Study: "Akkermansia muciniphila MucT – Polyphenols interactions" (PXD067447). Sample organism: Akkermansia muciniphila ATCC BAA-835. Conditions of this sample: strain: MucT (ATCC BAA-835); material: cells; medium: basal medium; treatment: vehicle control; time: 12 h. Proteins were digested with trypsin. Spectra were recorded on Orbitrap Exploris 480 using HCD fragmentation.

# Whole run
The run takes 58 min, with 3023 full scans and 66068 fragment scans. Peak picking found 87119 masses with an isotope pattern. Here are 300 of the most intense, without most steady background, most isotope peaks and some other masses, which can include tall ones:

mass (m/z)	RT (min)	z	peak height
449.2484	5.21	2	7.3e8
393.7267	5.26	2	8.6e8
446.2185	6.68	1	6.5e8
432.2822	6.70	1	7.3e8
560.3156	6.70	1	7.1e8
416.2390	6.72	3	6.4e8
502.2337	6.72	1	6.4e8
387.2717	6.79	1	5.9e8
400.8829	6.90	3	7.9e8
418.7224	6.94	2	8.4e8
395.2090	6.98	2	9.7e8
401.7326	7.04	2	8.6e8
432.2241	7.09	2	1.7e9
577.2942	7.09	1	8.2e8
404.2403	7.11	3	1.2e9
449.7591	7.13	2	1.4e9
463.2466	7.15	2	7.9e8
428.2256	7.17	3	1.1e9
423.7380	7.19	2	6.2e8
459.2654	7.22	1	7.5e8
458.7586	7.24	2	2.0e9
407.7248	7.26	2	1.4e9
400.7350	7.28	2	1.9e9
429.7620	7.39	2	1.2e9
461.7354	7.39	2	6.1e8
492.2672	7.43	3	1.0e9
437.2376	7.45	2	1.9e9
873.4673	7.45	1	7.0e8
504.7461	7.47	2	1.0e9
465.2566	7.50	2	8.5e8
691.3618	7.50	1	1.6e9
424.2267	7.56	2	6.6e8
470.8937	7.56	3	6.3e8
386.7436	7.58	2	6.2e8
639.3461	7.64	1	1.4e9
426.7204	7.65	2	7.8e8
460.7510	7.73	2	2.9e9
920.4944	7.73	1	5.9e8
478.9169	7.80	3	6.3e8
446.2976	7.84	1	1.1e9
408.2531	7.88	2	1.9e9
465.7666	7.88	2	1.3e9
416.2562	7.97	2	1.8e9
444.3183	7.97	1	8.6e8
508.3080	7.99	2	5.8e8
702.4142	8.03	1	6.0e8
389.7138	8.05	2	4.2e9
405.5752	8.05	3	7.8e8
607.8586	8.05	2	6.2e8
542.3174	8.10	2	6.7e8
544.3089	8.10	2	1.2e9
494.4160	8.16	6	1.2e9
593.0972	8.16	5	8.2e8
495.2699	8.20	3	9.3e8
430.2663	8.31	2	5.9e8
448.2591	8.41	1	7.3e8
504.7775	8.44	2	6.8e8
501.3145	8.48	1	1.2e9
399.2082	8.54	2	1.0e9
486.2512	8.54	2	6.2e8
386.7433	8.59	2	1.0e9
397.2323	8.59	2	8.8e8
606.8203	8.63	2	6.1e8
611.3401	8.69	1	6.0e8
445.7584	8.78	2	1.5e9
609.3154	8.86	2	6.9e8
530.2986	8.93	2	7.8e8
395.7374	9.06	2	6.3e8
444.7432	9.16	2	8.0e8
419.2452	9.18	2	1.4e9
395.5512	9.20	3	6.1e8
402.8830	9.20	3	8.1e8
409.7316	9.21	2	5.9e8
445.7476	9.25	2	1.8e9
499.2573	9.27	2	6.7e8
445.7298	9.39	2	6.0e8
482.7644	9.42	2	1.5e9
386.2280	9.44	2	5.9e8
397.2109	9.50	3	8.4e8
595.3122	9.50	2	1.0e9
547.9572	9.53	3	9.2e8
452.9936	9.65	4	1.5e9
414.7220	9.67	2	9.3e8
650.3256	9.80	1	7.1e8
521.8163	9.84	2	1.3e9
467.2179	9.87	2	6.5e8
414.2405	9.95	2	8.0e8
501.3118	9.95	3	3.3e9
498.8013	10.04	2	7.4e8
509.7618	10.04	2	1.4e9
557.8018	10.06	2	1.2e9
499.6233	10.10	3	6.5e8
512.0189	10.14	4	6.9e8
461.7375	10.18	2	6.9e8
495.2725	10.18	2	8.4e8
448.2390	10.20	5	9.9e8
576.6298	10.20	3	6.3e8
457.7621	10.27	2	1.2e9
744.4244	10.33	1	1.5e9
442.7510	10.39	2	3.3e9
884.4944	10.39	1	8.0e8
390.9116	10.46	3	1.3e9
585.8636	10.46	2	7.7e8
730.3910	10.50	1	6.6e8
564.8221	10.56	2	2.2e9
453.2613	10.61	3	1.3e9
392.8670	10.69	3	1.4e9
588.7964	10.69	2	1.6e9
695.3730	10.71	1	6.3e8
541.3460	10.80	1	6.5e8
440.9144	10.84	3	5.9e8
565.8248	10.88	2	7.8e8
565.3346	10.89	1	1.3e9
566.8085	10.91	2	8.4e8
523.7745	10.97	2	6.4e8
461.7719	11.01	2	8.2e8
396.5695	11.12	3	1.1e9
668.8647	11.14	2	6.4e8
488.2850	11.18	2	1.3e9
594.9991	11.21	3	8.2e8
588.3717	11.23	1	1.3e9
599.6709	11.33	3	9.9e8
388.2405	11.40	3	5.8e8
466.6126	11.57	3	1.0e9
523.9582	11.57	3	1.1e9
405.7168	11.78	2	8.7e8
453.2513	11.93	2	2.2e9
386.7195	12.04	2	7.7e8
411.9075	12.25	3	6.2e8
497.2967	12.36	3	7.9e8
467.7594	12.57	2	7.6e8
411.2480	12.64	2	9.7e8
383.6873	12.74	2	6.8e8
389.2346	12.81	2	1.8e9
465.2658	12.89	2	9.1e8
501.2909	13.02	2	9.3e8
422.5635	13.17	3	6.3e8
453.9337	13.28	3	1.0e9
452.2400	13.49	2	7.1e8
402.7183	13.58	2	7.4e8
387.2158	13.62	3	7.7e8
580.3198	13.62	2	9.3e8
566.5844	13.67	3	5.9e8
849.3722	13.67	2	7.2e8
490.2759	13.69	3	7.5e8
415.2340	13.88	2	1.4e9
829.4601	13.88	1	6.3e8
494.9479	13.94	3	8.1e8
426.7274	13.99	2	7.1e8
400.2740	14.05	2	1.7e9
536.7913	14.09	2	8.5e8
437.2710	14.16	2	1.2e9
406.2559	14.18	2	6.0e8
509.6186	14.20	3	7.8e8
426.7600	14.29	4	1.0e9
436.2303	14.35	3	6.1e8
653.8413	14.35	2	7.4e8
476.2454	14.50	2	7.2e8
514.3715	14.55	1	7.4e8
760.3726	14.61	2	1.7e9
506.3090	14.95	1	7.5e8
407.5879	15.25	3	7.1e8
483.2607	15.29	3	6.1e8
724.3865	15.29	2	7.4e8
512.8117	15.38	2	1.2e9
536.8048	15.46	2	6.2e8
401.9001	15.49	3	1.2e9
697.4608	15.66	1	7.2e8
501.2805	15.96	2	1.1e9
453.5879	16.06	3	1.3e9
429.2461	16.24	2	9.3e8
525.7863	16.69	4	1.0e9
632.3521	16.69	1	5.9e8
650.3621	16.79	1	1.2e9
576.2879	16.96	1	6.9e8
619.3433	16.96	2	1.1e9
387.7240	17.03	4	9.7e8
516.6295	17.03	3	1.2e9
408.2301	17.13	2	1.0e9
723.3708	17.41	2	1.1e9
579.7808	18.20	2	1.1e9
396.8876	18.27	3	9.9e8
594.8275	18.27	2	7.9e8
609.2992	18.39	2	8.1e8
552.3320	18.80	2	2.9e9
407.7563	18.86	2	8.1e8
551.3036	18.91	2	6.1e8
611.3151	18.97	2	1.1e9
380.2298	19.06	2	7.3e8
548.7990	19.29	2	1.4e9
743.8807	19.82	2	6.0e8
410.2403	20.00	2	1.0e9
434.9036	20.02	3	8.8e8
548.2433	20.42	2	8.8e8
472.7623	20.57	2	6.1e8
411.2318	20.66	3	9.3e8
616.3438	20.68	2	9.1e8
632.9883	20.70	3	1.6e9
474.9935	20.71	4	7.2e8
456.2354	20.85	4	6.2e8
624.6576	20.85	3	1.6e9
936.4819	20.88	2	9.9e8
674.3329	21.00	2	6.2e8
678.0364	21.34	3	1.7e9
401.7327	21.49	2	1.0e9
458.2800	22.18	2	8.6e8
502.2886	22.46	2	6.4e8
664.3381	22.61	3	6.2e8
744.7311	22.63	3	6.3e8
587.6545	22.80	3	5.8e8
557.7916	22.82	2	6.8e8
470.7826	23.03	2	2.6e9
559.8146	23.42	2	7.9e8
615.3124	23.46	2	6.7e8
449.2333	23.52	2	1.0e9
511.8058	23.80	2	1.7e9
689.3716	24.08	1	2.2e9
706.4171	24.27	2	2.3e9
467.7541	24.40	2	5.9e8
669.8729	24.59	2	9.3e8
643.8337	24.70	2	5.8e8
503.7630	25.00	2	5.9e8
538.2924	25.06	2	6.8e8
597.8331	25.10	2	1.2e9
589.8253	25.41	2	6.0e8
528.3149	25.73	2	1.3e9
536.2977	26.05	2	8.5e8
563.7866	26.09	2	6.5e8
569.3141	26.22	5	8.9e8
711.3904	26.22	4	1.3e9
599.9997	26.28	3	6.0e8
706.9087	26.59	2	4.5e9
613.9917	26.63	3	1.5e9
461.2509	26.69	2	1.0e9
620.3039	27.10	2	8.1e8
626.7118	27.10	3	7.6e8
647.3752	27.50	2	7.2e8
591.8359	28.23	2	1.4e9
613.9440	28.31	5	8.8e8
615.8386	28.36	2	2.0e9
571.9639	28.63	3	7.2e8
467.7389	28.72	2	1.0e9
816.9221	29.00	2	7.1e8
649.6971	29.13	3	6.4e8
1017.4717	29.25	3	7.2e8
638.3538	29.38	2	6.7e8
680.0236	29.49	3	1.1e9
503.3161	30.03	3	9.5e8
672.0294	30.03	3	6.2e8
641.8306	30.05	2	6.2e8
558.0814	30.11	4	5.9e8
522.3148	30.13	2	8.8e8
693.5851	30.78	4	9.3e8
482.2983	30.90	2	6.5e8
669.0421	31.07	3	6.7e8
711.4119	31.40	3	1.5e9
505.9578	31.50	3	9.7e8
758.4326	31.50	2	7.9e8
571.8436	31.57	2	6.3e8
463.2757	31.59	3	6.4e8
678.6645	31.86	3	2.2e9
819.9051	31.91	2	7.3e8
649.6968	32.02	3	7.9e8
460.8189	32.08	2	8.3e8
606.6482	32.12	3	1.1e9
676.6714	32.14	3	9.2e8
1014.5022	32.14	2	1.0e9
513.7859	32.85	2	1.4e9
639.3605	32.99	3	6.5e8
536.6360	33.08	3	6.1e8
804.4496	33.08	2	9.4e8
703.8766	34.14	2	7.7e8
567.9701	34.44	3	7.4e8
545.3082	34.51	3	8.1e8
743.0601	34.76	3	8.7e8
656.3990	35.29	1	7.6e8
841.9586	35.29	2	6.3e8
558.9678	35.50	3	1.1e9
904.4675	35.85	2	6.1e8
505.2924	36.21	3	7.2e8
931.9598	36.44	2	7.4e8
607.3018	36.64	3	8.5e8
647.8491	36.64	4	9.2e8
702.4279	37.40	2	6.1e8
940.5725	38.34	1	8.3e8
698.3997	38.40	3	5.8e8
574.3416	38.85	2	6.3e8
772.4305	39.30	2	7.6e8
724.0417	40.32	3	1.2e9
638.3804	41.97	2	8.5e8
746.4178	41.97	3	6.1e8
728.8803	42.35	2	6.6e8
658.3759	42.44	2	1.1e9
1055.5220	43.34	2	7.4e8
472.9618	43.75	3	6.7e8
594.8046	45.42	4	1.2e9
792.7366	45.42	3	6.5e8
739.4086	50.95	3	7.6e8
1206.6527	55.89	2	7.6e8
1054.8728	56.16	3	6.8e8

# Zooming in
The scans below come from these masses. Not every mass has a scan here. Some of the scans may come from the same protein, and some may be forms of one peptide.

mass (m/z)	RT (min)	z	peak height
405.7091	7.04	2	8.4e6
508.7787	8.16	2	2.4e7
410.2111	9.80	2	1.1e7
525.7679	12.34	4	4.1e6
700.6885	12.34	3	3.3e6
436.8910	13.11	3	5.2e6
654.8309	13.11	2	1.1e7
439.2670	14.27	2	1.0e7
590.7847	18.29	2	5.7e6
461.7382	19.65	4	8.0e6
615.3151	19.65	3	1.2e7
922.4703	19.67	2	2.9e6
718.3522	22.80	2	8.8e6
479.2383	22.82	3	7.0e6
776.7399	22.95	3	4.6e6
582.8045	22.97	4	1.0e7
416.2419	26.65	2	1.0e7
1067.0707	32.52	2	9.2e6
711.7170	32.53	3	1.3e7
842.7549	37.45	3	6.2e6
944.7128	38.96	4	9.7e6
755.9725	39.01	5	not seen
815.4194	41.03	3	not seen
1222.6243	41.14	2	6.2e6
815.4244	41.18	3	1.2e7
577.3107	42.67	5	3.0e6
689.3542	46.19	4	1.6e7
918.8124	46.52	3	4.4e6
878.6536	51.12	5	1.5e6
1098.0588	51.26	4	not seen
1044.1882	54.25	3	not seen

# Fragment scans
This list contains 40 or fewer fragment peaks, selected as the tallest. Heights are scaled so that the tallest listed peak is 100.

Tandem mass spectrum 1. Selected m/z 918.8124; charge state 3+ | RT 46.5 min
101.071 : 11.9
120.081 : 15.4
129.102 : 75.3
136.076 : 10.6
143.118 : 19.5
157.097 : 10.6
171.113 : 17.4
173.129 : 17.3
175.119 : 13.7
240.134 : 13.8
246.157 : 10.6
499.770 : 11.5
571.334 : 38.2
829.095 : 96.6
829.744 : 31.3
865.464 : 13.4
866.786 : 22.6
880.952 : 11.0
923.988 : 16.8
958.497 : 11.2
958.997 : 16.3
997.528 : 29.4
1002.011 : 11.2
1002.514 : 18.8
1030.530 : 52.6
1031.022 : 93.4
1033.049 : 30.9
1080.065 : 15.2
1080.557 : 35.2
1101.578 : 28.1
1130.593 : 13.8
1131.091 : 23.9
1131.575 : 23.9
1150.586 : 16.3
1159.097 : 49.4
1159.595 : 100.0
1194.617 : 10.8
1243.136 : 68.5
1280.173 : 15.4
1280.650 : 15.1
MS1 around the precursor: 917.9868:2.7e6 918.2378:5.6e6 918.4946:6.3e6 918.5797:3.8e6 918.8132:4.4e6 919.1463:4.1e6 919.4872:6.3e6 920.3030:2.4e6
Candidates, best first:
  GVLPADHAFWAGLYDQRGWVNILR (probable, 90%)
Peak annotations: 101.071 -> imm. Q | 120.081 -> imm. F | 129.102 -> a2 | 136.076 -> imm. Y | 157.097 -> b2 | 175.119 -> y1 | 571.334 -> y9^2+ | 829.095 -> y21^3+ | 866.786 -> y22^3+ | 923.988 -> y15^2+ | 997.528 -> y16^2+ | 1033.049 -> y17^2+ | 1101.578 -> y18^2+ | 1150.586 -> y19-NH3^2+ | 1159.097 -> y19^2+ | 1159.595 -> y19^2+ 13C | 1194.617 -> y20^2+ | 1243.136 -> y21^2+

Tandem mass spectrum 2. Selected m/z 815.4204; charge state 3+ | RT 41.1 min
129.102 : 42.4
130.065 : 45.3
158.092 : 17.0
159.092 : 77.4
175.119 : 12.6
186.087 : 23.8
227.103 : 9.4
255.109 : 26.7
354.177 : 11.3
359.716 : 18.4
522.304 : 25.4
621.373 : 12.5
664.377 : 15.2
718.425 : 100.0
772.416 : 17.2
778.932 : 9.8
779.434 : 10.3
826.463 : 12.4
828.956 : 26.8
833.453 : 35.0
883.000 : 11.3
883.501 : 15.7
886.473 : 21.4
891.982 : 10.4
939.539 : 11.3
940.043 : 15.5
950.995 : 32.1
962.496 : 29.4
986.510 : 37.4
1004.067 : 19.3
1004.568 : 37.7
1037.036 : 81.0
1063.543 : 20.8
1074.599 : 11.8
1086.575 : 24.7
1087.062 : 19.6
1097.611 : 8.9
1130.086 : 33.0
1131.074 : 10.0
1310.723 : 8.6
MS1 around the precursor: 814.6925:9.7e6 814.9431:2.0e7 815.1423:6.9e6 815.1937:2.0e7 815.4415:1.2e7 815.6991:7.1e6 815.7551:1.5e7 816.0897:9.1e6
Candidates, best first:
  NASVTAEDISEPLTWISADRIR (probable, 90%)
Peak annotations: 158.092 -> a2 | 159.092 -> imm. W | 175.119 -> y1 | 186.087 -> b2 | 227.103 -> int EP | 255.109 -> b3-H2O | 354.177 -> b4-H2O | 664.377 -> y11^2+ | 772.416 -> y13^2+ | 828.956 -> y14^2+ | 886.473 -> y15^2+ | 950.995 -> y16^2+ | 986.510 -> y17^2+ | 1037.036 -> y18^2+ | 1086.575 -> y19^2+ | 1130.086 -> y20^2+ | 1310.723 -> y11-NH3
Looks chimeric with: VKNIVRELNNEKVDILEWTEDPVTFVR, 4+, precursor 814.69. Ions: 522.304 -> y4 | 621.373 -> y5 | 718.425 -> y6 | 833.453 -> y7 | 962.496 -> y8 | 1063.543 -> y9

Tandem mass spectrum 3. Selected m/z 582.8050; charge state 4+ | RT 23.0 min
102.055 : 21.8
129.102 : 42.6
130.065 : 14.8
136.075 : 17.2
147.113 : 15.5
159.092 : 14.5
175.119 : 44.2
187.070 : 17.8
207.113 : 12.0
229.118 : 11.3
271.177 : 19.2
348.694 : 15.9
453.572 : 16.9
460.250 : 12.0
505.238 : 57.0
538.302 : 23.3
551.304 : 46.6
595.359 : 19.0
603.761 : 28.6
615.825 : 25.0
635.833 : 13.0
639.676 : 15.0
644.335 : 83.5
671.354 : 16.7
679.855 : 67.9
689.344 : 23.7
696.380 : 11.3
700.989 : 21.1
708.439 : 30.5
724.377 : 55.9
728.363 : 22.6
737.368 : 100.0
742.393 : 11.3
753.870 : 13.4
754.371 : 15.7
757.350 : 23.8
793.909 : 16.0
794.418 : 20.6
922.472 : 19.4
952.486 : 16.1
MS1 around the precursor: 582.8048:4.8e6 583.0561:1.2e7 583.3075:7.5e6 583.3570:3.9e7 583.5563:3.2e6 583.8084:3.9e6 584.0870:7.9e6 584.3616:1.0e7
Candidates, best first:
  EGLGKAWLDAGEGGKARENLEK (probable, 90%)
Peak annotations: 102.055 -> a1 | 129.102 -> y1-H2O | 147.113 -> y1 | 159.092 -> imm. W | 187.070 -> b2 | 229.118 -> int LD | 453.572 -> y13^3+ | 538.302 -> b6-H2O | 551.304 -> y10^2+ | 615.825 -> y11^2+ | 644.335 -> y12^2+ | 679.855 -> y13^2+ | 724.377 -> b7-H2O | 728.363 -> y14-H2O^2+ | 737.368 -> y14^2+ | 742.393 -> b7 | 793.909 -> y15^2+ | 794.418 -> y15^2+ 13C | 922.472 -> y17^2+ | 952.486 -> b9-H2O

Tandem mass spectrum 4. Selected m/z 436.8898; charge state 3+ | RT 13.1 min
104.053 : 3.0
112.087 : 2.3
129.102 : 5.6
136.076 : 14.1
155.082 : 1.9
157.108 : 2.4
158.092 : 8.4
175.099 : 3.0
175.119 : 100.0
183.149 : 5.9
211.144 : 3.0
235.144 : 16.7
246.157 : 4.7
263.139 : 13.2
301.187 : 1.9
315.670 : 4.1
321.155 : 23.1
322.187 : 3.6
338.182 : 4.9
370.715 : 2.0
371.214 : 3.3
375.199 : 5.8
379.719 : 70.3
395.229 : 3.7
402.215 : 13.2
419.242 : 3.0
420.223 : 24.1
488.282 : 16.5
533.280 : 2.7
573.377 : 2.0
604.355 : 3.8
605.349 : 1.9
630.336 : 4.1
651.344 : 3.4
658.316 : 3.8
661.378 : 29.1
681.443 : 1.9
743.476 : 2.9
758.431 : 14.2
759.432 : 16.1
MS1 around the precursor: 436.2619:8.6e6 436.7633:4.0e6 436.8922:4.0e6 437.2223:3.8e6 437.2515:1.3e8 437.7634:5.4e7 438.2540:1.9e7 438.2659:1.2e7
Candidates, best first:
  KDAAGNTYLEAR (confident, 99%)
Peak annotations: 112.087 -> imm. R-NH3 | 136.076 -> imm. Y | 157.108 -> y1-H2O | 158.092 -> y1-NH3 | 175.119 -> y1 | 246.157 -> y2 | 375.199 -> y3 | 488.282 -> y4 | 651.344 -> y5 | 658.316 -> b7
Looks chimeric with: LPGFRPGK, 2+, precursor 436.26. Ions: 211.144 -> b2 | 301.187 -> y3 | 604.355 -> y5 | 661.378 -> y6 | 758.431 -> y7

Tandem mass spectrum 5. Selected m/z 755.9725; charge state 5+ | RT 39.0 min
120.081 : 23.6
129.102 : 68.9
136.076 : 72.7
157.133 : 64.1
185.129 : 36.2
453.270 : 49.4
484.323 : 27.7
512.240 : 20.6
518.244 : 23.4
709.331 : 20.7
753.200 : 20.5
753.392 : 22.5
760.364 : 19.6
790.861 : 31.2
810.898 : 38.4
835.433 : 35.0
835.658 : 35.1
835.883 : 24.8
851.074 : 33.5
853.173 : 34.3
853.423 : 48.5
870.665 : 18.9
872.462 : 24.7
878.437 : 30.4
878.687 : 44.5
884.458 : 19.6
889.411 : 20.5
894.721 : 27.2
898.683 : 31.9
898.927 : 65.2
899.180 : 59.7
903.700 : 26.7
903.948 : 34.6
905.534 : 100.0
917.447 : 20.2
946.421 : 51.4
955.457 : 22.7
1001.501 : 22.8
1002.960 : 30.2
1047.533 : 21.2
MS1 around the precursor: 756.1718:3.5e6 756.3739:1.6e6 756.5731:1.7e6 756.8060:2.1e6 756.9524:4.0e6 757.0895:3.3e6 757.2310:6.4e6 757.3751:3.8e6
Candidates, best first:
  ALLAEHQYTSAYDYLKTAEEGYEKEGMAEPLVR (possible, 60%)
Peak annotations: 136.076 -> imm. Y | 157.133 -> a2 | 185.129 -> b2 | 484.323 -> y4 | 872.462 -> y8 | 1001.501 -> y9

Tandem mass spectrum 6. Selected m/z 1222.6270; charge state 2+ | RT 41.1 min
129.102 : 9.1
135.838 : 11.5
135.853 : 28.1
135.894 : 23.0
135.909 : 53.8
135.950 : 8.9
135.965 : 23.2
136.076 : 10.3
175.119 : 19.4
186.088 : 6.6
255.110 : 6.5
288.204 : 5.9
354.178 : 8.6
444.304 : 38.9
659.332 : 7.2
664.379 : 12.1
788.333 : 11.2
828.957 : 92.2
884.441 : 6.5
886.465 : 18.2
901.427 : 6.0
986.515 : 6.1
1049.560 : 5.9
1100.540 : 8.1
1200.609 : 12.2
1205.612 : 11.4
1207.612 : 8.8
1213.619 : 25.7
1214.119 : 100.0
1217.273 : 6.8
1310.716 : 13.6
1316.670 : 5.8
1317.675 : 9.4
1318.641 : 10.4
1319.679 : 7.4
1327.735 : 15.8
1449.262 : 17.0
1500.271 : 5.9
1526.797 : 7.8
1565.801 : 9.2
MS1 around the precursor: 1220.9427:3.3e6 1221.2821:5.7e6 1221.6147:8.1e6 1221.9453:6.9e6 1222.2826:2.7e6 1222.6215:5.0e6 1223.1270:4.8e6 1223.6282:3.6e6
Same neutral mass as scan 2, at another charge and at about the same time. The peaks in common include that scan's b2, y1, y11^2+, y14^2+, y15^2+ and y17^2+.
Candidates, best first:
  NASVTAEDISEPLTWISADRIR (probable, 90%)
Peak annotations: 175.119 -> y1 | 186.088 -> b2 | 255.110 -> b3-H2O | 288.204 -> y2 | 354.178 -> b4-H2O | 444.304 -> y3 | 664.379 -> y11^2+ | 788.333 -> b8 | 828.957 -> y14^2+ | 886.465 -> y15^2+ | 901.427 -> b9 | 986.515 -> y17^2+ | 1213.619 -> precursor-H2O^2+ | 1214.119 -> precursor-NH3^2+ | 1310.716 -> y11-NH3 | 1327.735 -> y11 | 1526.797 -> y13-NH3

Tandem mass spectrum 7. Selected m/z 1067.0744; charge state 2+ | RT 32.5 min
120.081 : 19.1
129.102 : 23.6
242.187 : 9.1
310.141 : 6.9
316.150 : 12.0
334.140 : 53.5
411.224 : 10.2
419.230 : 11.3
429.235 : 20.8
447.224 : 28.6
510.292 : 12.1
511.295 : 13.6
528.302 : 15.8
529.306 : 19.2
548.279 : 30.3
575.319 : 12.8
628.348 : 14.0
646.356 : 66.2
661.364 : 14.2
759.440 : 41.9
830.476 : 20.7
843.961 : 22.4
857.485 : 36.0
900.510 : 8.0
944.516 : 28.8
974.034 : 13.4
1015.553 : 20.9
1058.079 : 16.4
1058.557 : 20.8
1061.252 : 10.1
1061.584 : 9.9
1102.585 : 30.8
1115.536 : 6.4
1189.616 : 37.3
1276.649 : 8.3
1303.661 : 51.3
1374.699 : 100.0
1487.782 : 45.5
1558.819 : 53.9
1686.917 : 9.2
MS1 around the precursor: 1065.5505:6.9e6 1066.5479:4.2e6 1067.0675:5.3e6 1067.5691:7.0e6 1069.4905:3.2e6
Candidates, best first:
  ADFLKAIANSSASPVISAQSR (confident, 99%)
Peak annotations: 120.081 -> imm. F | 242.187 -> int LK | 334.140 -> b3 | 419.230 -> a4 | 447.224 -> b4 | 548.279 -> y5 | 575.319 -> b5 | 628.348 -> b6-H2O | 646.356 -> b6 | 661.364 -> y6 | 759.440 -> b7 | 830.476 -> b8 | 843.961 -> y17^2+ | 857.485 -> y8 | 900.510 -> y18^2+ | 944.516 -> b9 | 974.034 -> y19^2+ | 1015.553 -> y10 | 1058.557 -> precursor-NH3^2+ | 1102.585 -> y11 | 1189.616 -> b12 | 1276.649 -> b13 | 1303.661 -> y13 | 1374.699 -> y14 | 1487.782 -> y15 | 1558.819 -> y16 | 1686.917 -> y17

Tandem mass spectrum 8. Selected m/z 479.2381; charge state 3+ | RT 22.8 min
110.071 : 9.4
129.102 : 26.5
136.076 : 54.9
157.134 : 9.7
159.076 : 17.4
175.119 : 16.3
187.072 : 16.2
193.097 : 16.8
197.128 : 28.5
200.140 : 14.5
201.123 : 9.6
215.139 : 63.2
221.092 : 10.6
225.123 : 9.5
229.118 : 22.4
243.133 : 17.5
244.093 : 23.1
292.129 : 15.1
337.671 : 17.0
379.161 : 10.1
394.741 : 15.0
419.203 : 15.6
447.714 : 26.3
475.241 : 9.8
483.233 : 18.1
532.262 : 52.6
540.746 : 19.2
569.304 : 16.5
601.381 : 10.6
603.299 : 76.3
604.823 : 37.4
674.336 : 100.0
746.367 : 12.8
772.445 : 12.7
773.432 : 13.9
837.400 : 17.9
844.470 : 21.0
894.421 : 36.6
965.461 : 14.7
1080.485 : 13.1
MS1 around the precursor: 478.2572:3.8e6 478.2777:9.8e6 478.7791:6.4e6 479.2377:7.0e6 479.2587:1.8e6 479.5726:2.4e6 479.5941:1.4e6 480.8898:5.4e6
Candidates, best first:
  ELIDAGYAAGHYR (confident, 99%)
Peak annotations: 110.071 -> imm. H | 136.076 -> imm. Y | 159.076 -> int DA-CO | 175.119 -> y1 | 187.072 -> int DA | 193.097 -> int GY-CO | 201.123 -> int ID-CO | 215.139 -> a2 | 221.092 -> int GY | 225.123 -> b2-H2O | 229.118 -> int ID | 243.133 -> b2 | 244.093 -> int DAG | 292.129 -> int AGY | 337.671 -> y6^2+ | 419.203 -> y7^2+ | 447.714 -> y8^2+ | 475.241 -> y3 | 483.233 -> y9^2+ | 532.262 -> y4 | 540.746 -> y10^2+ | 603.299 -> y5 | 674.336 -> y6 | 837.400 -> y7 | 894.421 -> y8 | 965.461 -> y9 | 1080.485 -> y10

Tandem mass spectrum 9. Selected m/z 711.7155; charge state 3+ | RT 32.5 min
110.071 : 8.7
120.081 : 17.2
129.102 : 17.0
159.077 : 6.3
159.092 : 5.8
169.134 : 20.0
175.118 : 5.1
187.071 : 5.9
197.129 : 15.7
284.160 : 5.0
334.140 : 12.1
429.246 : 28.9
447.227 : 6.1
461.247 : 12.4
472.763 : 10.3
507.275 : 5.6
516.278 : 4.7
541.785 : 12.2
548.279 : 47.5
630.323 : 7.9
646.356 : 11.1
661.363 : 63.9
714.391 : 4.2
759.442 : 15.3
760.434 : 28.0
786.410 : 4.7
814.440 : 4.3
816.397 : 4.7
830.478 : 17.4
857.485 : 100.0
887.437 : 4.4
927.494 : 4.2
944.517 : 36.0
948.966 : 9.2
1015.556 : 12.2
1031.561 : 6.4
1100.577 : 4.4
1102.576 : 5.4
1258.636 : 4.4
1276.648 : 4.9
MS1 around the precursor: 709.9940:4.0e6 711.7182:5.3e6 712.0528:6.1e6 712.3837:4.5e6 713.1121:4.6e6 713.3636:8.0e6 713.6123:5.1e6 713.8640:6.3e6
The same neutral mass as scan 7, at another charge and at about the same time. Recurring here: that scan's b8, b9, b13, y5, y6, y8, y10 and y11.
Candidates, best first:
  ADFLKAIANSSASPVISAQSR (confident, 99%)
Peak annotations: 120.081 -> imm. F | 159.077 -> a2 | 169.134 -> int PV-CO | 175.118 -> y1 | 187.071 -> b2 | 197.129 -> int PV | 284.160 -> int SPV | 334.140 -> b3 | 429.246 -> y8^2+ | 447.227 -> b4 | 461.247 -> y4 | 472.763 -> b9^2+ | 507.275 -> b10-H2O^2+ | 516.278 -> b10^2+ | 548.279 -> y5 | 630.323 -> b13-NH3^2+ | 646.356 -> b6 | 661.363 -> y6 | 759.442 -> b7 | 760.434 -> y7 | 830.478 -> b8 | 857.485 -> y8 | 927.494 -> b9-NH3 | 944.517 -> b9 | 1015.556 -> y10 | 1031.561 -> b10 | 1100.577 -> b11-H2O | 1102.576 -> y11 | 1258.636 -> b13-H2O | 1276.648 -> b13

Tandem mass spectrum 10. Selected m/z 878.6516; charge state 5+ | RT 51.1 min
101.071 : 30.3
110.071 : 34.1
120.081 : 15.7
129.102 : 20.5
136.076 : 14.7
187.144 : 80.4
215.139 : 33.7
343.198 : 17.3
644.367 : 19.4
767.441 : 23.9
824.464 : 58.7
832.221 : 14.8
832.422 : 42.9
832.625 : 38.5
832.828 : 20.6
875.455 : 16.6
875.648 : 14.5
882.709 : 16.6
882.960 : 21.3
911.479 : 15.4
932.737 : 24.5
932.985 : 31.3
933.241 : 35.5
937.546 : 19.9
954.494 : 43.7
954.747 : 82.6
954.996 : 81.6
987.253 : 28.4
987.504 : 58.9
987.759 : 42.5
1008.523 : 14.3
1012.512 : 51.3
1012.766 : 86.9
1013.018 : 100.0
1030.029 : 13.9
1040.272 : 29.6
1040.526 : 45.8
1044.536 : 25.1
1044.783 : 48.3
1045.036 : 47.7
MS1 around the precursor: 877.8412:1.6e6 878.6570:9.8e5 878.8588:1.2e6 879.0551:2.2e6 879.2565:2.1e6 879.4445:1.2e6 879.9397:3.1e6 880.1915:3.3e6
Candidates, best first:
  TLQTMSSIDQMLNRNEQANMLLQRAVDAAAHLGPDALPVR (possible, 60%)
Peak annotations: 101.071 -> imm. Q | 110.071 -> imm. H | 187.144 -> a2 | 215.139 -> b2 | 343.198 -> b3 | 644.367 -> y13^2+ | 767.441 -> y7 | 824.464 -> y8 | 937.546 -> y9

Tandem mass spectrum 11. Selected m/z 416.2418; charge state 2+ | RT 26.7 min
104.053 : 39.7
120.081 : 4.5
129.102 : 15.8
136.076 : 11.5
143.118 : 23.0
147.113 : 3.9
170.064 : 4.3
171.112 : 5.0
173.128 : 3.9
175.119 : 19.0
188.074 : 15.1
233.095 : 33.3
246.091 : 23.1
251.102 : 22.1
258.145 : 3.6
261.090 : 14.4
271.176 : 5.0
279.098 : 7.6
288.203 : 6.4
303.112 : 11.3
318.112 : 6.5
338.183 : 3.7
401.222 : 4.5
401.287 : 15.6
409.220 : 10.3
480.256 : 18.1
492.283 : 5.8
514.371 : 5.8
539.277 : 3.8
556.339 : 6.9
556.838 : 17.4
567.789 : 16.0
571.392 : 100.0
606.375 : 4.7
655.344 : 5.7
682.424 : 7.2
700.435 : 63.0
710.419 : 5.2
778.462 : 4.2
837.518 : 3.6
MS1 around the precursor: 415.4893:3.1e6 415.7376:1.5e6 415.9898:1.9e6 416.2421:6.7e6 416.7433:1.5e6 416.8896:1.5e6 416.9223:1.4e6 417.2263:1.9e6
Candidates, best first:
  MEGLILR (likely, 65%)
  MEGILLR (unlikely, 30%)
Peak annotations (top candidate): 104.053 -> imm. M | 143.118 -> int GL-CO | 171.112 -> int GL | 175.119 -> y1 | 233.095 -> a2 | 261.090 -> b2 | 271.176 -> y2-NH3 | 288.203 -> y2 | 318.112 -> b3 | 401.287 -> y3 | 514.371 -> y4 | 571.392 -> y5 | 682.424 -> y6-H2O | 700.435 -> y6

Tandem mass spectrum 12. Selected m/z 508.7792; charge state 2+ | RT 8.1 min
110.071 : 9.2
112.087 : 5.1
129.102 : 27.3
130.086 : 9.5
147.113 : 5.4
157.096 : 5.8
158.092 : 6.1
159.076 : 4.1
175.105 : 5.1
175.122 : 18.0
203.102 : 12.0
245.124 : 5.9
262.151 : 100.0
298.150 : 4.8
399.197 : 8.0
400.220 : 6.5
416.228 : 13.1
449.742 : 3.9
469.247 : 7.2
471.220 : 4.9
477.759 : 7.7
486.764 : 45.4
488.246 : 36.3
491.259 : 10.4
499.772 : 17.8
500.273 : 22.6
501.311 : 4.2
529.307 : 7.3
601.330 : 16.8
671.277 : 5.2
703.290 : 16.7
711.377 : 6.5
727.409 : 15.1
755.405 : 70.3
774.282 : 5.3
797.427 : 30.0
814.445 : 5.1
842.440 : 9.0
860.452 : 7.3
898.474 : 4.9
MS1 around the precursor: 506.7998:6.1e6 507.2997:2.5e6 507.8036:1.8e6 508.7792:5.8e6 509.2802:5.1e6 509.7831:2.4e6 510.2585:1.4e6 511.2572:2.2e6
Candidates, best first:
  TTGRIPESR (confident, 99%)
Peak annotations: 112.087 -> imm. R-NH3 | 158.092 -> y1-NH3 | 159.076 -> int TG | 175.105 -> a2 | 175.122 -> y1 | 203.102 -> b2 | 245.124 -> y2-NH3 | 262.151 -> y2 | 399.197 -> b4-NH3 | 416.228 -> b4 | 449.742 -> y8-NH3^2+ | 471.220 -> y4-NH3 | 488.246 -> y4 | 499.772 -> precursor-H2O^2+ | 500.273 -> precursor-NH3^2+ | 501.311 -> a5 | 529.307 -> b5 | 601.330 -> y5 | 727.409 -> a7 | 755.405 -> b7 | 797.427 -> y7-NH3 | 814.445 -> y7 | 842.440 -> b8 | 898.474 -> y8-NH3

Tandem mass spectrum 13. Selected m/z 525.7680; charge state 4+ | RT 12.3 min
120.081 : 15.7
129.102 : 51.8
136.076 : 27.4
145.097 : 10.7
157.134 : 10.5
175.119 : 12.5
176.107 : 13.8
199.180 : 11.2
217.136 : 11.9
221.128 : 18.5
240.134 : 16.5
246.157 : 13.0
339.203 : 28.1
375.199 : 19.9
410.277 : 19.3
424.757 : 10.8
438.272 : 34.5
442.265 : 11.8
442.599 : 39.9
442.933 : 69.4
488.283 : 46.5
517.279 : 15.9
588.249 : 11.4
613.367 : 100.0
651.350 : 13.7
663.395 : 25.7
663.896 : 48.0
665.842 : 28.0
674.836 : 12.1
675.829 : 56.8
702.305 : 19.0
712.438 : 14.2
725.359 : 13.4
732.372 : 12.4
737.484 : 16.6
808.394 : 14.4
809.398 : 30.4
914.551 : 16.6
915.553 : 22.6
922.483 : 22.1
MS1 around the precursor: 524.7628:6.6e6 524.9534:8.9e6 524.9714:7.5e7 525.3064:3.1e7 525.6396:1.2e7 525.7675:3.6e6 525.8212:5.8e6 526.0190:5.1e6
Compared with scan 4, this peptide measures about 791.40 Da heavier. Shared peaks include that scan's y1, y2, y3, y4 and y5.
Candidates, best first:
  SGKFESRKDAAGNTYLEAR (probable, 90%)
Peak annotations: 120.081 -> imm. F | 136.076 -> imm. Y | 175.119 -> y1 | 246.157 -> y2 | 375.199 -> y3 | 488.283 -> y4 | 651.350 -> y5 | 674.836 -> b13^2+ | 725.359 -> b14^2+

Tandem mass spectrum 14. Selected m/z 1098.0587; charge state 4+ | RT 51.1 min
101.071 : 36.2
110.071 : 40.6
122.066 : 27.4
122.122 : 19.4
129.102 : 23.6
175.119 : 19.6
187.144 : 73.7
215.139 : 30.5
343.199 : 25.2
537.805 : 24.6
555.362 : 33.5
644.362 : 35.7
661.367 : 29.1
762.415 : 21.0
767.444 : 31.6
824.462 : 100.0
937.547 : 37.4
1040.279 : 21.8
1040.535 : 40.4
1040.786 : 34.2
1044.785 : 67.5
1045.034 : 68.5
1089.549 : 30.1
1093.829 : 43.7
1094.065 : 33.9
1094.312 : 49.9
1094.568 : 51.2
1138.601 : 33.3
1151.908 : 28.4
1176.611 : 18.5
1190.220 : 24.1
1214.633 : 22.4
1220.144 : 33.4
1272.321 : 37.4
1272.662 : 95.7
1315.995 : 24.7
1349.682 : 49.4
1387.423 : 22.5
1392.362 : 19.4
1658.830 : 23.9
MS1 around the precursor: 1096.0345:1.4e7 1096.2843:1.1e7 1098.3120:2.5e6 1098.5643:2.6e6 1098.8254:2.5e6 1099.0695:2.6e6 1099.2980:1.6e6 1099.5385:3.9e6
Candidates, best first:
  TLQTMSSIDQMLNRNEQANMLLQRAVDAAAHLGPDALPVR (probable, 90%)
Peak annotations: 101.071 -> imm. Q | 110.071 -> imm. H | 175.119 -> y1 | 187.144 -> a2 | 215.139 -> b2 | 343.199 -> b3 | 537.805 -> y10^2+ | 555.362 -> y5 | 644.362 -> y13^2+ | 767.444 -> y7 | 824.462 -> y8 | 937.547 -> y9 | 1176.611 -> y32^3+ | 1272.321 -> y35^3+ | 1272.662 -> y35^3+ 13C | 1315.995 -> y36^3+ | 1349.682 -> y37^3+ | 1392.362 -> y38^3+

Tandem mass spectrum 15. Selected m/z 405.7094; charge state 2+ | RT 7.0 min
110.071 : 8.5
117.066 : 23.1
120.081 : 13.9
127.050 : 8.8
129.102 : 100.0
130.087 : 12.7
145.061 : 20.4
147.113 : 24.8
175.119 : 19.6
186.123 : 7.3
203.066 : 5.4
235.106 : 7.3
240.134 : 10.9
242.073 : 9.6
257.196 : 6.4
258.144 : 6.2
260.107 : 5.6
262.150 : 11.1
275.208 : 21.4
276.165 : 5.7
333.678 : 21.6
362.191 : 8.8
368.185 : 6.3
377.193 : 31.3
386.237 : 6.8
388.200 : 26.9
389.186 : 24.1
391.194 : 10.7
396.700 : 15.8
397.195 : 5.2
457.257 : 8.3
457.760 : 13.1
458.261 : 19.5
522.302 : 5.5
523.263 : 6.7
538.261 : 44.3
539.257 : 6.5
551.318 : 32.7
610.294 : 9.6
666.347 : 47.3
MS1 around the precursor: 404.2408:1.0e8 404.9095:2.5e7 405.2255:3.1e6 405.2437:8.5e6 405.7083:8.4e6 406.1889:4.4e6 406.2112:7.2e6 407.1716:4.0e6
Candidates, best first:
  SGKFESR (confident, 99%)
Peak annotations: 117.066 -> a2 | 120.081 -> imm. F | 127.050 -> b2-H2O | 145.061 -> b2 | 175.119 -> y1 | 262.150 -> y2 | 333.678 -> y5^2+ | 362.191 -> y6^2+ | 391.194 -> y3 | 396.700 -> precursor-H2O^2+ | 397.195 -> precursor-NH3^2+ | 538.261 -> y4 | 666.347 -> y5

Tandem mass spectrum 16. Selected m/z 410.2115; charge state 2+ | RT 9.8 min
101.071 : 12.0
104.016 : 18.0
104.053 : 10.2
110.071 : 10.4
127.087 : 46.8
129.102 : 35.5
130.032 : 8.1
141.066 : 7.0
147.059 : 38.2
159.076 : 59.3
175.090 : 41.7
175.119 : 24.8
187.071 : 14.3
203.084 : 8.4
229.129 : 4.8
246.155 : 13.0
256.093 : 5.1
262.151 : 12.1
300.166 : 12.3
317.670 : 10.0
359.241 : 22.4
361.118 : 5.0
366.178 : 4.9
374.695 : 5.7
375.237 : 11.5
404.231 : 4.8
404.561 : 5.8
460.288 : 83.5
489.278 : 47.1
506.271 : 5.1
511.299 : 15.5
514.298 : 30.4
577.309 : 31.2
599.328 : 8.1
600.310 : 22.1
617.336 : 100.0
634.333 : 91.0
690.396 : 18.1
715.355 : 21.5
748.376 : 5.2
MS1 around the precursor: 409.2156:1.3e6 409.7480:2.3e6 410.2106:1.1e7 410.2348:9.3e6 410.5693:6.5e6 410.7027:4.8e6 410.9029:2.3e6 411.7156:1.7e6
Candidates, best first:
  AMQNLSR (confident, 99%)
Peak annotations: 101.071 -> imm. Q | 104.053 -> imm. M | 175.090 -> a2 | 175.119 -> y1 | 203.084 -> b2 | 262.151 -> y2 | 300.166 -> y5-H2O^2+ | 366.178 -> y6-NH3^2+ | 374.695 -> y6^2+ | 375.237 -> y3 | 489.278 -> y4 | 599.328 -> y5-H2O | 600.310 -> y5-NH3 | 617.336 -> y5 | 748.376 -> y6

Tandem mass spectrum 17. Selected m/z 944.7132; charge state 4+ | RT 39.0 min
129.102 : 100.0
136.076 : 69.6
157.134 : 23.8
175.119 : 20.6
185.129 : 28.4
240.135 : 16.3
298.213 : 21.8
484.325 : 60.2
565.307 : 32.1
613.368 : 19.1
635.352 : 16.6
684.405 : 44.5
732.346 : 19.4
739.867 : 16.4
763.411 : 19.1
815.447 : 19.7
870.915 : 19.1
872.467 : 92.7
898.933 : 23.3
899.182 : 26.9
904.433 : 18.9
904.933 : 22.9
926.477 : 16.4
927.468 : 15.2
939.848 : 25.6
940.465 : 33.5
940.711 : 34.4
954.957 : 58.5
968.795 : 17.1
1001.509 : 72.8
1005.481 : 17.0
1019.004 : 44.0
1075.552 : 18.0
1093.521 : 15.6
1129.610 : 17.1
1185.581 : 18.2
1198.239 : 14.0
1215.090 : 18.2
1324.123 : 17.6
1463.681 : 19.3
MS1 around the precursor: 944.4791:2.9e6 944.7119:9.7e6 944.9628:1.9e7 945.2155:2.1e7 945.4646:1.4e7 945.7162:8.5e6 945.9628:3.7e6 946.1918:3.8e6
Candidates, best first:
  ALLAEHQYTSAYDYLKTAEEGYEKEGMAEPLVR (confident, 99%)
Peak annotations: 136.076 -> imm. Y | 157.134 -> a2 | 175.119 -> y1 | 185.129 -> b2 | 298.213 -> b3 | 484.325 -> y4 | 565.307 -> y10^2+ | 613.368 -> y5 | 635.352 -> b6 | 684.405 -> y6 | 732.346 -> b13^2+ | 739.867 -> y13^2+ | 763.411 -> b7 | 815.447 -> y7 | 872.467 -> y8 | 904.433 -> y16^2+ | 904.933 -> y16^2+ 13C | 926.477 -> b8 | 954.957 -> y17^2+ | 968.795 -> b25^3+ | 1001.509 -> y9 | 1019.004 -> y18^2+ | 1075.552 -> y19^2+ | 1093.521 -> y28^3+ | 1129.610 -> y10 | 1185.581 -> b11 | 1324.123 -> b23^2+ | 1463.681 -> b13

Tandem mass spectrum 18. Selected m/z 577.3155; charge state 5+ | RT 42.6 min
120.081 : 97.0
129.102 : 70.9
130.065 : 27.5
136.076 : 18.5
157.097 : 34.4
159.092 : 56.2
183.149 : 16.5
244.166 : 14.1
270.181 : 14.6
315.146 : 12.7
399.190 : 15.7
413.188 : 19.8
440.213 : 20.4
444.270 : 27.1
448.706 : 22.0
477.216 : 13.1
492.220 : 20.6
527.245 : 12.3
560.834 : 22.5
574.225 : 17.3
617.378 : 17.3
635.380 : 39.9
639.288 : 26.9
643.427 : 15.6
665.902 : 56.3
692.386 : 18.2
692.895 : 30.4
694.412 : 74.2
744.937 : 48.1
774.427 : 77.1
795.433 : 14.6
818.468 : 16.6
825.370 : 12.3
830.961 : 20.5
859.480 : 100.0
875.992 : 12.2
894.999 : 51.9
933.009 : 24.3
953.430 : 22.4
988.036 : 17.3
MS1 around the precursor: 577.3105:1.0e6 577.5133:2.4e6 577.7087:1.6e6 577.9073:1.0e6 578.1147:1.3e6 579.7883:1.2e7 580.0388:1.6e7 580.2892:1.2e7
Candidates, best first:
  GVLPADHAFWAGLYDQRGWVNILRK (probable, 90%)
Peak annotations: 120.081 -> imm. F | 129.102 -> a2 | 136.076 -> imm. Y | 157.097 -> b2 | 159.092 -> imm. W | 270.181 -> b3 | 315.146 -> int WAG | 492.220 -> int PADHA | 635.380 -> y10^2+ | 639.288 -> int PADHAF | 643.427 -> y5 | 692.895 -> y11^2+ | 774.427 -> y12^2+ | 830.961 -> y13^2+ | 859.480 -> y14^2+ | 894.999 -> y15^2+ | 988.036 -> y16^2+

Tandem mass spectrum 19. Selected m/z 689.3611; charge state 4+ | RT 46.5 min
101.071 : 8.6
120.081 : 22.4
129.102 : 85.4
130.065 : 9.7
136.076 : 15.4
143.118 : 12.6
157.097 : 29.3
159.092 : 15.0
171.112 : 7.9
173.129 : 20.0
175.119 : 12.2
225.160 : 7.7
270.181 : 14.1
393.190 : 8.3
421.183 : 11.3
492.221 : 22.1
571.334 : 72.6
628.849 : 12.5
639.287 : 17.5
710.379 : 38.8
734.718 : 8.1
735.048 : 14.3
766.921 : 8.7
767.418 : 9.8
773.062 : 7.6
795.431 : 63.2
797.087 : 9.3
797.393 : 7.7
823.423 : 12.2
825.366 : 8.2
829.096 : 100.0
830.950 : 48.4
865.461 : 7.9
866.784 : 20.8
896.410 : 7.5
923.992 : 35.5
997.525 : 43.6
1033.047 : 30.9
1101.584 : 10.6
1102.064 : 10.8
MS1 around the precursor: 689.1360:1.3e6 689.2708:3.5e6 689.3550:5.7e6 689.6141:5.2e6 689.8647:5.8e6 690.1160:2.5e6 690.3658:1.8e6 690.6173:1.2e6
Same neutral mass as scan 1, at another charge and at about the same time. The peaks in common include scan 1's b2, y1, y9^2+, y15^2+, y16^2+, y17^2+, y21^3+ and y22^3+.
Candidates, best first:
  GVLPADHAFWAGLYDQRGWVNILR (confident, 99%)
Peak annotations: 101.071 -> imm. Q | 120.081 -> imm. F | 129.102 -> a2 | 136.076 -> imm. Y | 143.118 -> int GL-CO | 157.097 -> b2 | 159.092 -> imm. W | 171.112 -> int GL | 175.119 -> y1 | 270.181 -> b3 | 421.183 -> int PADH | 492.221 -> int PADHA | 571.334 -> y9^2+ | 628.849 -> y10^2+ | 639.287 -> int PADHAF | 710.379 -> y11^2+ | 734.718 -> y18^3+ | 735.048 -> y18^3+ 13C | 766.921 -> y12^2+ | 767.418 -> y12^2+ 13C | 773.062 -> y19^3+ | 795.431 -> y13^2+ | 829.096 -> y21^3+ | 830.950 -> y14^2+ | 866.784 -> y22^3+ | 923.992 -> y15^2+ | 997.525 -> y16^2+ | 1033.047 -> y17^2+

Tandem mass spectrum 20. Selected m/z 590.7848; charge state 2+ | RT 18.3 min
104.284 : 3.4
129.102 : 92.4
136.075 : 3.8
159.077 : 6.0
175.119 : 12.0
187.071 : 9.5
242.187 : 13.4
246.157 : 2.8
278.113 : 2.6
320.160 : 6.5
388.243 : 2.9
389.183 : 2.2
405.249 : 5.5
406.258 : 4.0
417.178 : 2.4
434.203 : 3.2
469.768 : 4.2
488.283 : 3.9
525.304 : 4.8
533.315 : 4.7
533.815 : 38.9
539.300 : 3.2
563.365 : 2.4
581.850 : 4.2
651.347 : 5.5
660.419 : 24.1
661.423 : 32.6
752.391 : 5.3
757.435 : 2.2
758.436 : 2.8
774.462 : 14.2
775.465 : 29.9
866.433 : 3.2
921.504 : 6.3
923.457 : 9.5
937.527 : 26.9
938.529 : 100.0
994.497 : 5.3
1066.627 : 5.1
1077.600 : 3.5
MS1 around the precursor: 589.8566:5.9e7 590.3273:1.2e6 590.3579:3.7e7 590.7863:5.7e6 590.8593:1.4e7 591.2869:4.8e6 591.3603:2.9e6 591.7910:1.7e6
Relative to scan 4, the neutral mass is about 128.09 Da lighter. Shared peaks include scan 4's y1, y2, y4 and y5.
Candidates, best first:
  DAAGNTYLEAR (probable, 90%)
Peak annotations: 136.075 -> imm. Y | 159.077 -> a2 | 175.119 -> y1 | 187.071 -> b2 | 246.157 -> y2 | 488.283 -> y4 | 651.347 -> y5 | 752.391 -> y6 | 866.433 -> y7 | 923.457 -> y8 | 994.497 -> y9
Looks chimeric with: IKYNPFLKR, 2+, precursor 589.86. Ions: 242.187 -> b2 | 405.249 -> b3 | 563.365 -> y4 | 660.419 -> y5 | 774.462 -> y6 | 937.527 -> y7

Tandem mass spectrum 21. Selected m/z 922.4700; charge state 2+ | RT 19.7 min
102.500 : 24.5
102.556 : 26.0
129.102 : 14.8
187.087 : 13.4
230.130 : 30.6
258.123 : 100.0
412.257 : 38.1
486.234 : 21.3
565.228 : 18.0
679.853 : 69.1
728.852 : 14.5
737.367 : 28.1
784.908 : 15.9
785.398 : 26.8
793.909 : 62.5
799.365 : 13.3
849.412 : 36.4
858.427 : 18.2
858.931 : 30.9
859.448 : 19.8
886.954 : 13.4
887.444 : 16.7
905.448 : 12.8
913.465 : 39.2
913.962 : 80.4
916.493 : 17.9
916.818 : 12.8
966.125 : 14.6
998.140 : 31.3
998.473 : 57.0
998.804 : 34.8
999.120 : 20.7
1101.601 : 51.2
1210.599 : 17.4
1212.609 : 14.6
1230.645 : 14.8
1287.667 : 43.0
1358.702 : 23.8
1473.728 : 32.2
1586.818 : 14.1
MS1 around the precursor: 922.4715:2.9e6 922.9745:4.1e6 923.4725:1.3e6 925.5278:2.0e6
Against scan 3, this peptide measures about 484.27 Da lighter. Shared peaks include that scan's y13^2+, y14^2+ and y15^2+. Shifted by that mass: that scan's b7 to 258.123 (b2 here).
Candidates, best first:
  AWLDAGEGGKARENLEK (confident, 99%)
Peak annotations: 129.102 -> y1-H2O | 230.130 -> a2 | 258.123 -> b2 | 486.234 -> b4 | 679.853 -> y13^2+ | 728.852 -> y14-NH3^2+ | 737.367 -> y14^2+ | 785.398 -> y15-NH3^2+ | 793.909 -> y15^2+ | 849.412 -> b16^2+ | 886.954 -> y16^2+ | 913.465 -> precursor-H2O^2+ | 913.962 -> precursor-NH3^2+ | 1101.601 -> y10 | 1212.609 -> b12 | 1230.645 -> y11 | 1287.667 -> y12 | 1358.702 -> y13 | 1473.728 -> y14 | 1586.818 -> y15

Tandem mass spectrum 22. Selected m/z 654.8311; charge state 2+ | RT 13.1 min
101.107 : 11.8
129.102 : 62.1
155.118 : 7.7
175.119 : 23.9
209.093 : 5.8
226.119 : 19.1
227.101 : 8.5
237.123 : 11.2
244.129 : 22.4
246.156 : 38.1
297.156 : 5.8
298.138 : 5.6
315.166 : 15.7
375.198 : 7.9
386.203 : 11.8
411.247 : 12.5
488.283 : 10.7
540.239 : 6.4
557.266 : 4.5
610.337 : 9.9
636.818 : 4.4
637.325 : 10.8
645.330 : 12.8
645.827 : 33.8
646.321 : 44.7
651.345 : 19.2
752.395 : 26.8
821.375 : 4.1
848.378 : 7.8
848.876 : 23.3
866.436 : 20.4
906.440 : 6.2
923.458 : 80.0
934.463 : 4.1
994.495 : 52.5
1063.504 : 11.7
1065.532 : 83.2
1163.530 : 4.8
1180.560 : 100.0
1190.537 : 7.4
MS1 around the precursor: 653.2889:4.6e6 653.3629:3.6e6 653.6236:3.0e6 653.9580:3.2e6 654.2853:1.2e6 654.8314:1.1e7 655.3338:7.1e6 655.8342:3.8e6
Same neutral mass as scan 4, at another charge and at about the same time. Shared peaks include that scan's y1, y2, y3, y4 and y5.
Candidates, best first:
  KDAAGNTYLEAR (confident, 99%)
Peak annotations: 101.107 -> a1 | 175.119 -> y1 | 226.119 -> b2-H2O | 227.101 -> b2-NH3 | 244.129 -> b2 | 246.156 -> y2 | 297.156 -> b3-H2O | 298.138 -> b3-NH3 | 315.166 -> b3 | 375.198 -> y3 | 386.203 -> b4 | 488.283 -> y4 | 540.239 -> b6-NH3 | 557.266 -> b6 | 645.827 -> precursor-H2O^2+ | 646.321 -> precursor-NH3^2+ | 651.345 -> y5 | 752.395 -> y6 | 821.375 -> b8 | 866.436 -> y7 | 923.458 -> y8 | 934.463 -> b9 | 994.495 -> y9 | 1063.504 -> b10 | 1065.532 -> y10 | 1163.530 -> y11-NH3 | 1180.560 -> y11

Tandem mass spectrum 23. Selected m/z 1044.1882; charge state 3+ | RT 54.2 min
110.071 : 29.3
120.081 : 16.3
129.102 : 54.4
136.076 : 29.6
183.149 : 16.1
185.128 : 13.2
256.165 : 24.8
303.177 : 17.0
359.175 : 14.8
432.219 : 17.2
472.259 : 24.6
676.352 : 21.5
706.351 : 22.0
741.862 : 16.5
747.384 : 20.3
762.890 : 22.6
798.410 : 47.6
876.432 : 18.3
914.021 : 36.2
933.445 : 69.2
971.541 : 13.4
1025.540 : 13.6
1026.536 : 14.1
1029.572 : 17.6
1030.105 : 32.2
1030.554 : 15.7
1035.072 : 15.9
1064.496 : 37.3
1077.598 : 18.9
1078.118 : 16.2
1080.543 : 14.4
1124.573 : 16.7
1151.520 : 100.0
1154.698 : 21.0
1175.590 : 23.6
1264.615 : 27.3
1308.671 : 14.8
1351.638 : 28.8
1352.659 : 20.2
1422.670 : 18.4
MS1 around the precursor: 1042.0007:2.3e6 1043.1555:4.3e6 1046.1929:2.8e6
Candidates, best first:
  ALALCPQPDKTTGDLALASISMGEAMLEAGR (confident, 98%)
Peak annotations: 185.128 -> b2 | 256.165 -> b3 | 303.177 -> y3 | 432.219 -> y4 | 472.259 -> b5 | 676.352 -> y6 | 706.351 -> b14^2+ | 747.384 -> y7 | 762.890 -> b15^2+ | 798.410 -> b16^2+ | 876.432 -> y8 | 933.445 -> y9 | 1025.540 -> b21-NH3^2+ | 1064.496 -> y10 | 1151.520 -> y11 | 1264.615 -> y12 | 1351.638 -> y13 | 1422.670 -> y14

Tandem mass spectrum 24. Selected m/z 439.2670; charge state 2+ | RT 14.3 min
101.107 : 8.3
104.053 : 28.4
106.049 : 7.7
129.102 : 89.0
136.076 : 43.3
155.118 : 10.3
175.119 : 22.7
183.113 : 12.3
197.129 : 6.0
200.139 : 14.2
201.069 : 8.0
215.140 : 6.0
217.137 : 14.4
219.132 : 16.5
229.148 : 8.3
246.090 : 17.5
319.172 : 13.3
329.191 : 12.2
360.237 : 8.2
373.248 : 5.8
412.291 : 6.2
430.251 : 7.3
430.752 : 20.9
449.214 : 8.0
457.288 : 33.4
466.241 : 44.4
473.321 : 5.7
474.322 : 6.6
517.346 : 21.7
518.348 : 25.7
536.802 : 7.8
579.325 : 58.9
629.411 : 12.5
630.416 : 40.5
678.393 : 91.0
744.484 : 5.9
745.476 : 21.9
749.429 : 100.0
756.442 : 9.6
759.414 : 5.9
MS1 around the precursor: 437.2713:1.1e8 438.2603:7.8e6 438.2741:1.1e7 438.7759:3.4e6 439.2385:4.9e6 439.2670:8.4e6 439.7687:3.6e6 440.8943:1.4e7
Candidates, best first:
  KAVLFGSR (confident, 99%)
Peak annotations: 101.107 -> a1 | 175.119 -> y1 | 183.113 -> b2-NH3 | 200.139 -> b2 | 319.172 -> y3 | 412.291 -> b4 | 430.752 -> precursor-NH3^2+ | 449.214 -> y4-NH3 | 466.241 -> y4 | 579.325 -> y5 | 678.393 -> y6 | 749.429 -> y7

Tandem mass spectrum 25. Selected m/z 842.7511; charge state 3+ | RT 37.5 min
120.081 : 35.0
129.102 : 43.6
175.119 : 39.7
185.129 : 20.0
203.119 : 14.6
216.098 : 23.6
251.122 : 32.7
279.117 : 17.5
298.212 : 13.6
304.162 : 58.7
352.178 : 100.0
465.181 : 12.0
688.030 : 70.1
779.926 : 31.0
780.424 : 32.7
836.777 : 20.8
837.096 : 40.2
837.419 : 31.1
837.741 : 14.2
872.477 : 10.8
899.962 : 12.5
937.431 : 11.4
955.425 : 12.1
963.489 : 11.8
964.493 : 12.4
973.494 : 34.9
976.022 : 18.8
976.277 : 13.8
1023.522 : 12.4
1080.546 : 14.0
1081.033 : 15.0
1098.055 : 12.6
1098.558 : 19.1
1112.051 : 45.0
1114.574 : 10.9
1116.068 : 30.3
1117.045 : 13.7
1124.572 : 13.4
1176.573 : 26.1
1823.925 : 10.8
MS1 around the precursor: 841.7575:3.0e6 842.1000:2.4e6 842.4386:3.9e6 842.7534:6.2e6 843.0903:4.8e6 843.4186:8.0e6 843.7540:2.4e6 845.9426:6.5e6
Candidates, best first:
  FMADVFASRESLAGILDNREER (possible, 60%)
Peak annotations: 120.081 -> imm. F | 175.119 -> y1 | 185.129 -> int LA | 251.122 -> a2 | 279.117 -> b2 | 304.162 -> y2 | 352.178 -> y5^2+ | 465.181 -> b4 | 899.962 -> y16-NH3^2+ | 973.494 -> y17-NH3^2+ | 1080.546 -> y19-NH3^2+ | 1112.051 -> b20^2+ | 1124.572 -> y20^2+ | 1176.573 -> b21^2+

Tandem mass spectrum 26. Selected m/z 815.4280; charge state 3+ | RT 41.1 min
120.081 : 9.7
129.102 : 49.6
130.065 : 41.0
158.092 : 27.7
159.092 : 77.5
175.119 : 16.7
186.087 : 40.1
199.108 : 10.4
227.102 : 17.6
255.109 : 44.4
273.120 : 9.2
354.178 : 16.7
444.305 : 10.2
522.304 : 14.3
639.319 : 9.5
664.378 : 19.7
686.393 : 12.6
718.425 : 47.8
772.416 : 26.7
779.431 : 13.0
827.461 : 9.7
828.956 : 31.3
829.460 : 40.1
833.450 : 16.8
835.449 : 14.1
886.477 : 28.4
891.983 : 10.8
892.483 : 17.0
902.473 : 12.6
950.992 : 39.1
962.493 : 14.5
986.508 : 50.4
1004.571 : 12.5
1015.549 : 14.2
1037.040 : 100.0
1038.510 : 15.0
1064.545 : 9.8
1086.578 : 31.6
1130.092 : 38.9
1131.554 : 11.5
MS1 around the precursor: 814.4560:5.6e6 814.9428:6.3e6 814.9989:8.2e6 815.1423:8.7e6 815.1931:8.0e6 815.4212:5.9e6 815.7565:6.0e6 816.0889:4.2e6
Same neutral mass as scan 6, at another charge and at about the same time. The peaks in common include that scan's b2, y1, y3, y11^2+, y14^2+, y15^2+ and y17^2+.
Candidates, best first:
  NASVTAEDISEPLTWISADRIR (probable, 90%)
Peak annotations: 158.092 -> a2 | 159.092 -> imm. W | 175.119 -> y1 | 186.087 -> b2 | 199.108 -> int EP-CO | 227.102 -> int EP | 255.109 -> b3-H2O | 273.120 -> b3 | 354.178 -> b4-H2O | 444.305 -> y3 | 664.378 -> y11^2+ | 772.416 -> y13^2+ | 828.956 -> y14^2+ | 829.460 -> y14^2+ 13C | 886.477 -> y15^2+ | 950.992 -> y16^2+ | 986.508 -> y17^2+ | 1037.040 -> y18^2+ | 1086.578 -> y19^2+ | 1130.092 -> y20^2+
Looks chimeric with: VKNIVRELNNEKVDILEWTEDPVTFVR, 4+, precursor 814.69. Ions: 522.304 -> y4 | 718.425 -> y6 | 833.450 -> y7 | 962.493 -> y8

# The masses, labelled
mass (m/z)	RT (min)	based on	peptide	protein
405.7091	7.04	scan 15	SGKFESR	Organic solvent tolerance protein OstA-like protein (B2UKY8)
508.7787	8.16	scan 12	TTGRIPESR	Tetratricopeptide TPR_2 repeat protein (B2UMH8)
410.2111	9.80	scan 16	AMQNLSR	Tetratricopeptide TPR_2 repeat protein (B2UMH8)
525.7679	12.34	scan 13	SGKFESRKDAAGNTYLEAR	Organic solvent tolerance protein OstA-like protein (B2UKY8)
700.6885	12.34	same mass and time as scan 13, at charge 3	SGKFESRKDAAGNTYLEAR	Organic solvent tolerance protein OstA-like protein (B2UKY8)
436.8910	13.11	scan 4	KDAAGNTYLEAR	Organic solvent tolerance protein OstA-like protein (B2UKY8)
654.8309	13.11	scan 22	KDAAGNTYLEAR	Organic solvent tolerance protein OstA-like protein (B2UKY8)
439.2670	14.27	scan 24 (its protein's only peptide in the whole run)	KAVLFGSR	DNA polymerase beta domain protein region (B2UM65) (rests on one peptide)
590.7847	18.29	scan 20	DAAGNTYLEAR	Organic solvent tolerance protein OstA-like protein (B2UKY8)
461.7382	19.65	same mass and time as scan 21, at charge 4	AWLDAGEGGKARENLEK	Tetratricopeptide TPR_2 repeat protein (B2UMH8)
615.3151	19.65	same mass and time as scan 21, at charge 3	AWLDAGEGGKARENLEK	Tetratricopeptide TPR_2 repeat protein (B2UMH8)
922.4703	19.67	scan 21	AWLDAGEGGKARENLEK	Tetratricopeptide TPR_2 repeat protein (B2UMH8)
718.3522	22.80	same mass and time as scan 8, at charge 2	ELIDAGYAAGHYR	Tetratricopeptide TPR_2 repeat protein (B2UMH8)
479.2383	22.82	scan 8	ELIDAGYAAGHYR	Tetratricopeptide TPR_2 repeat protein (B2UMH8)
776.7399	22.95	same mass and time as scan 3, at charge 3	EGLGKAWLDAGEGGKARENLEK	Tetratricopeptide TPR_2 repeat protein (B2UMH8)
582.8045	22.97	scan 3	EGLGKAWLDAGEGGKARENLEK	Tetratricopeptide TPR_2 repeat protein (B2UMH8)
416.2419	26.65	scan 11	MEGLILR (I or L uncertain)	Organic solvent tolerance protein OstA-like protein (B2UKY8)
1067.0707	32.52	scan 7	ADFLKAIANSSASPVISAQSR	Tetratricopeptide TPR_2 repeat protein (B2UMH8)
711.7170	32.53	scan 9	ADFLKAIANSSASPVISAQSR	Tetratricopeptide TPR_2 repeat protein (B2UMH8)
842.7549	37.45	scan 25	FMADVFASRESLAGILDNREER (uncertain)	Tetratricopeptide TPR_2 repeat protein (B2UMH8), if the peptide is right
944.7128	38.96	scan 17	ALLAEHQYTSAYDYLKTAEEGYEKEGMAEPLVR	Tetratricopeptide TPR_2 repeat protein (B2UMH8)
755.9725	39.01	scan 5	ALLAEHQYTSAYDYLKTAEEGYEKEGMAEPLVR (uncertain)	Tetratricopeptide TPR_2 repeat protein (B2UMH8), if the peptide is right
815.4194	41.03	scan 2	NASVTAEDISEPLTWISADRIR	Organic solvent tolerance protein OstA-like protein (B2UKY8)
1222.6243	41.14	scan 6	NASVTAEDISEPLTWISADRIR	Organic solvent tolerance protein OstA-like protein (B2UKY8)
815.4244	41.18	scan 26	NASVTAEDISEPLTWISADRIR	Organic solvent tolerance protein OstA-like protein (B2UKY8)
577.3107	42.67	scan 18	GVLPADHAFWAGLYDQRGWVNILRK	Tetratricopeptide TPR_2 repeat protein (B2UMH8)
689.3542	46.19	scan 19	GVLPADHAFWAGLYDQRGWVNILR	Tetratricopeptide TPR_2 repeat protein (B2UMH8)
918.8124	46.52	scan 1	GVLPADHAFWAGLYDQRGWVNILR	Tetratricopeptide TPR_2 repeat protein (B2UMH8)
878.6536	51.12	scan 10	TLQTMSSIDQMLNRNEQANMLLQRAVDAAAHLGPDALPVR (uncertain)	Tetratricopeptide TPR_2 repeat protein (B2UMH8), if the peptide is right
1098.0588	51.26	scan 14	TLQTMSSIDQMLNRNEQANMLLQRAVDAAAHLGPDALPVR	Tetratricopeptide TPR_2 repeat protein (B2UMH8)
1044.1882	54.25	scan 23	ALALCPQPDKTTGDLALASISMGEAMLEAGR	Tetratricopeptide TPR_2 repeat protein (B2UMH8)

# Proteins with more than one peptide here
- Scans 1, 3, 7, 8, 9, 12, 14, 16, 17, 18, 19, 21 and 23: 11 peptides of Tetratricopeptide TPR_2 repeat protein (Amuc_1716, B2UMH8). These scans cover residues 61-67, 125-137, 149-221, 234-242, 248-278, 336-360 and 367-409 of its 555 residues. Scans 5, 10 and 25 may belong here too.
- Scans 2, 4, 6, 11, 13, 15, 20, 22 and 26: 6 peptides of Organic solvent tolerance protein OstA-like protein (Amuc_1439, B2UKY8). These scans cover residues 153-200 of its 795 residues.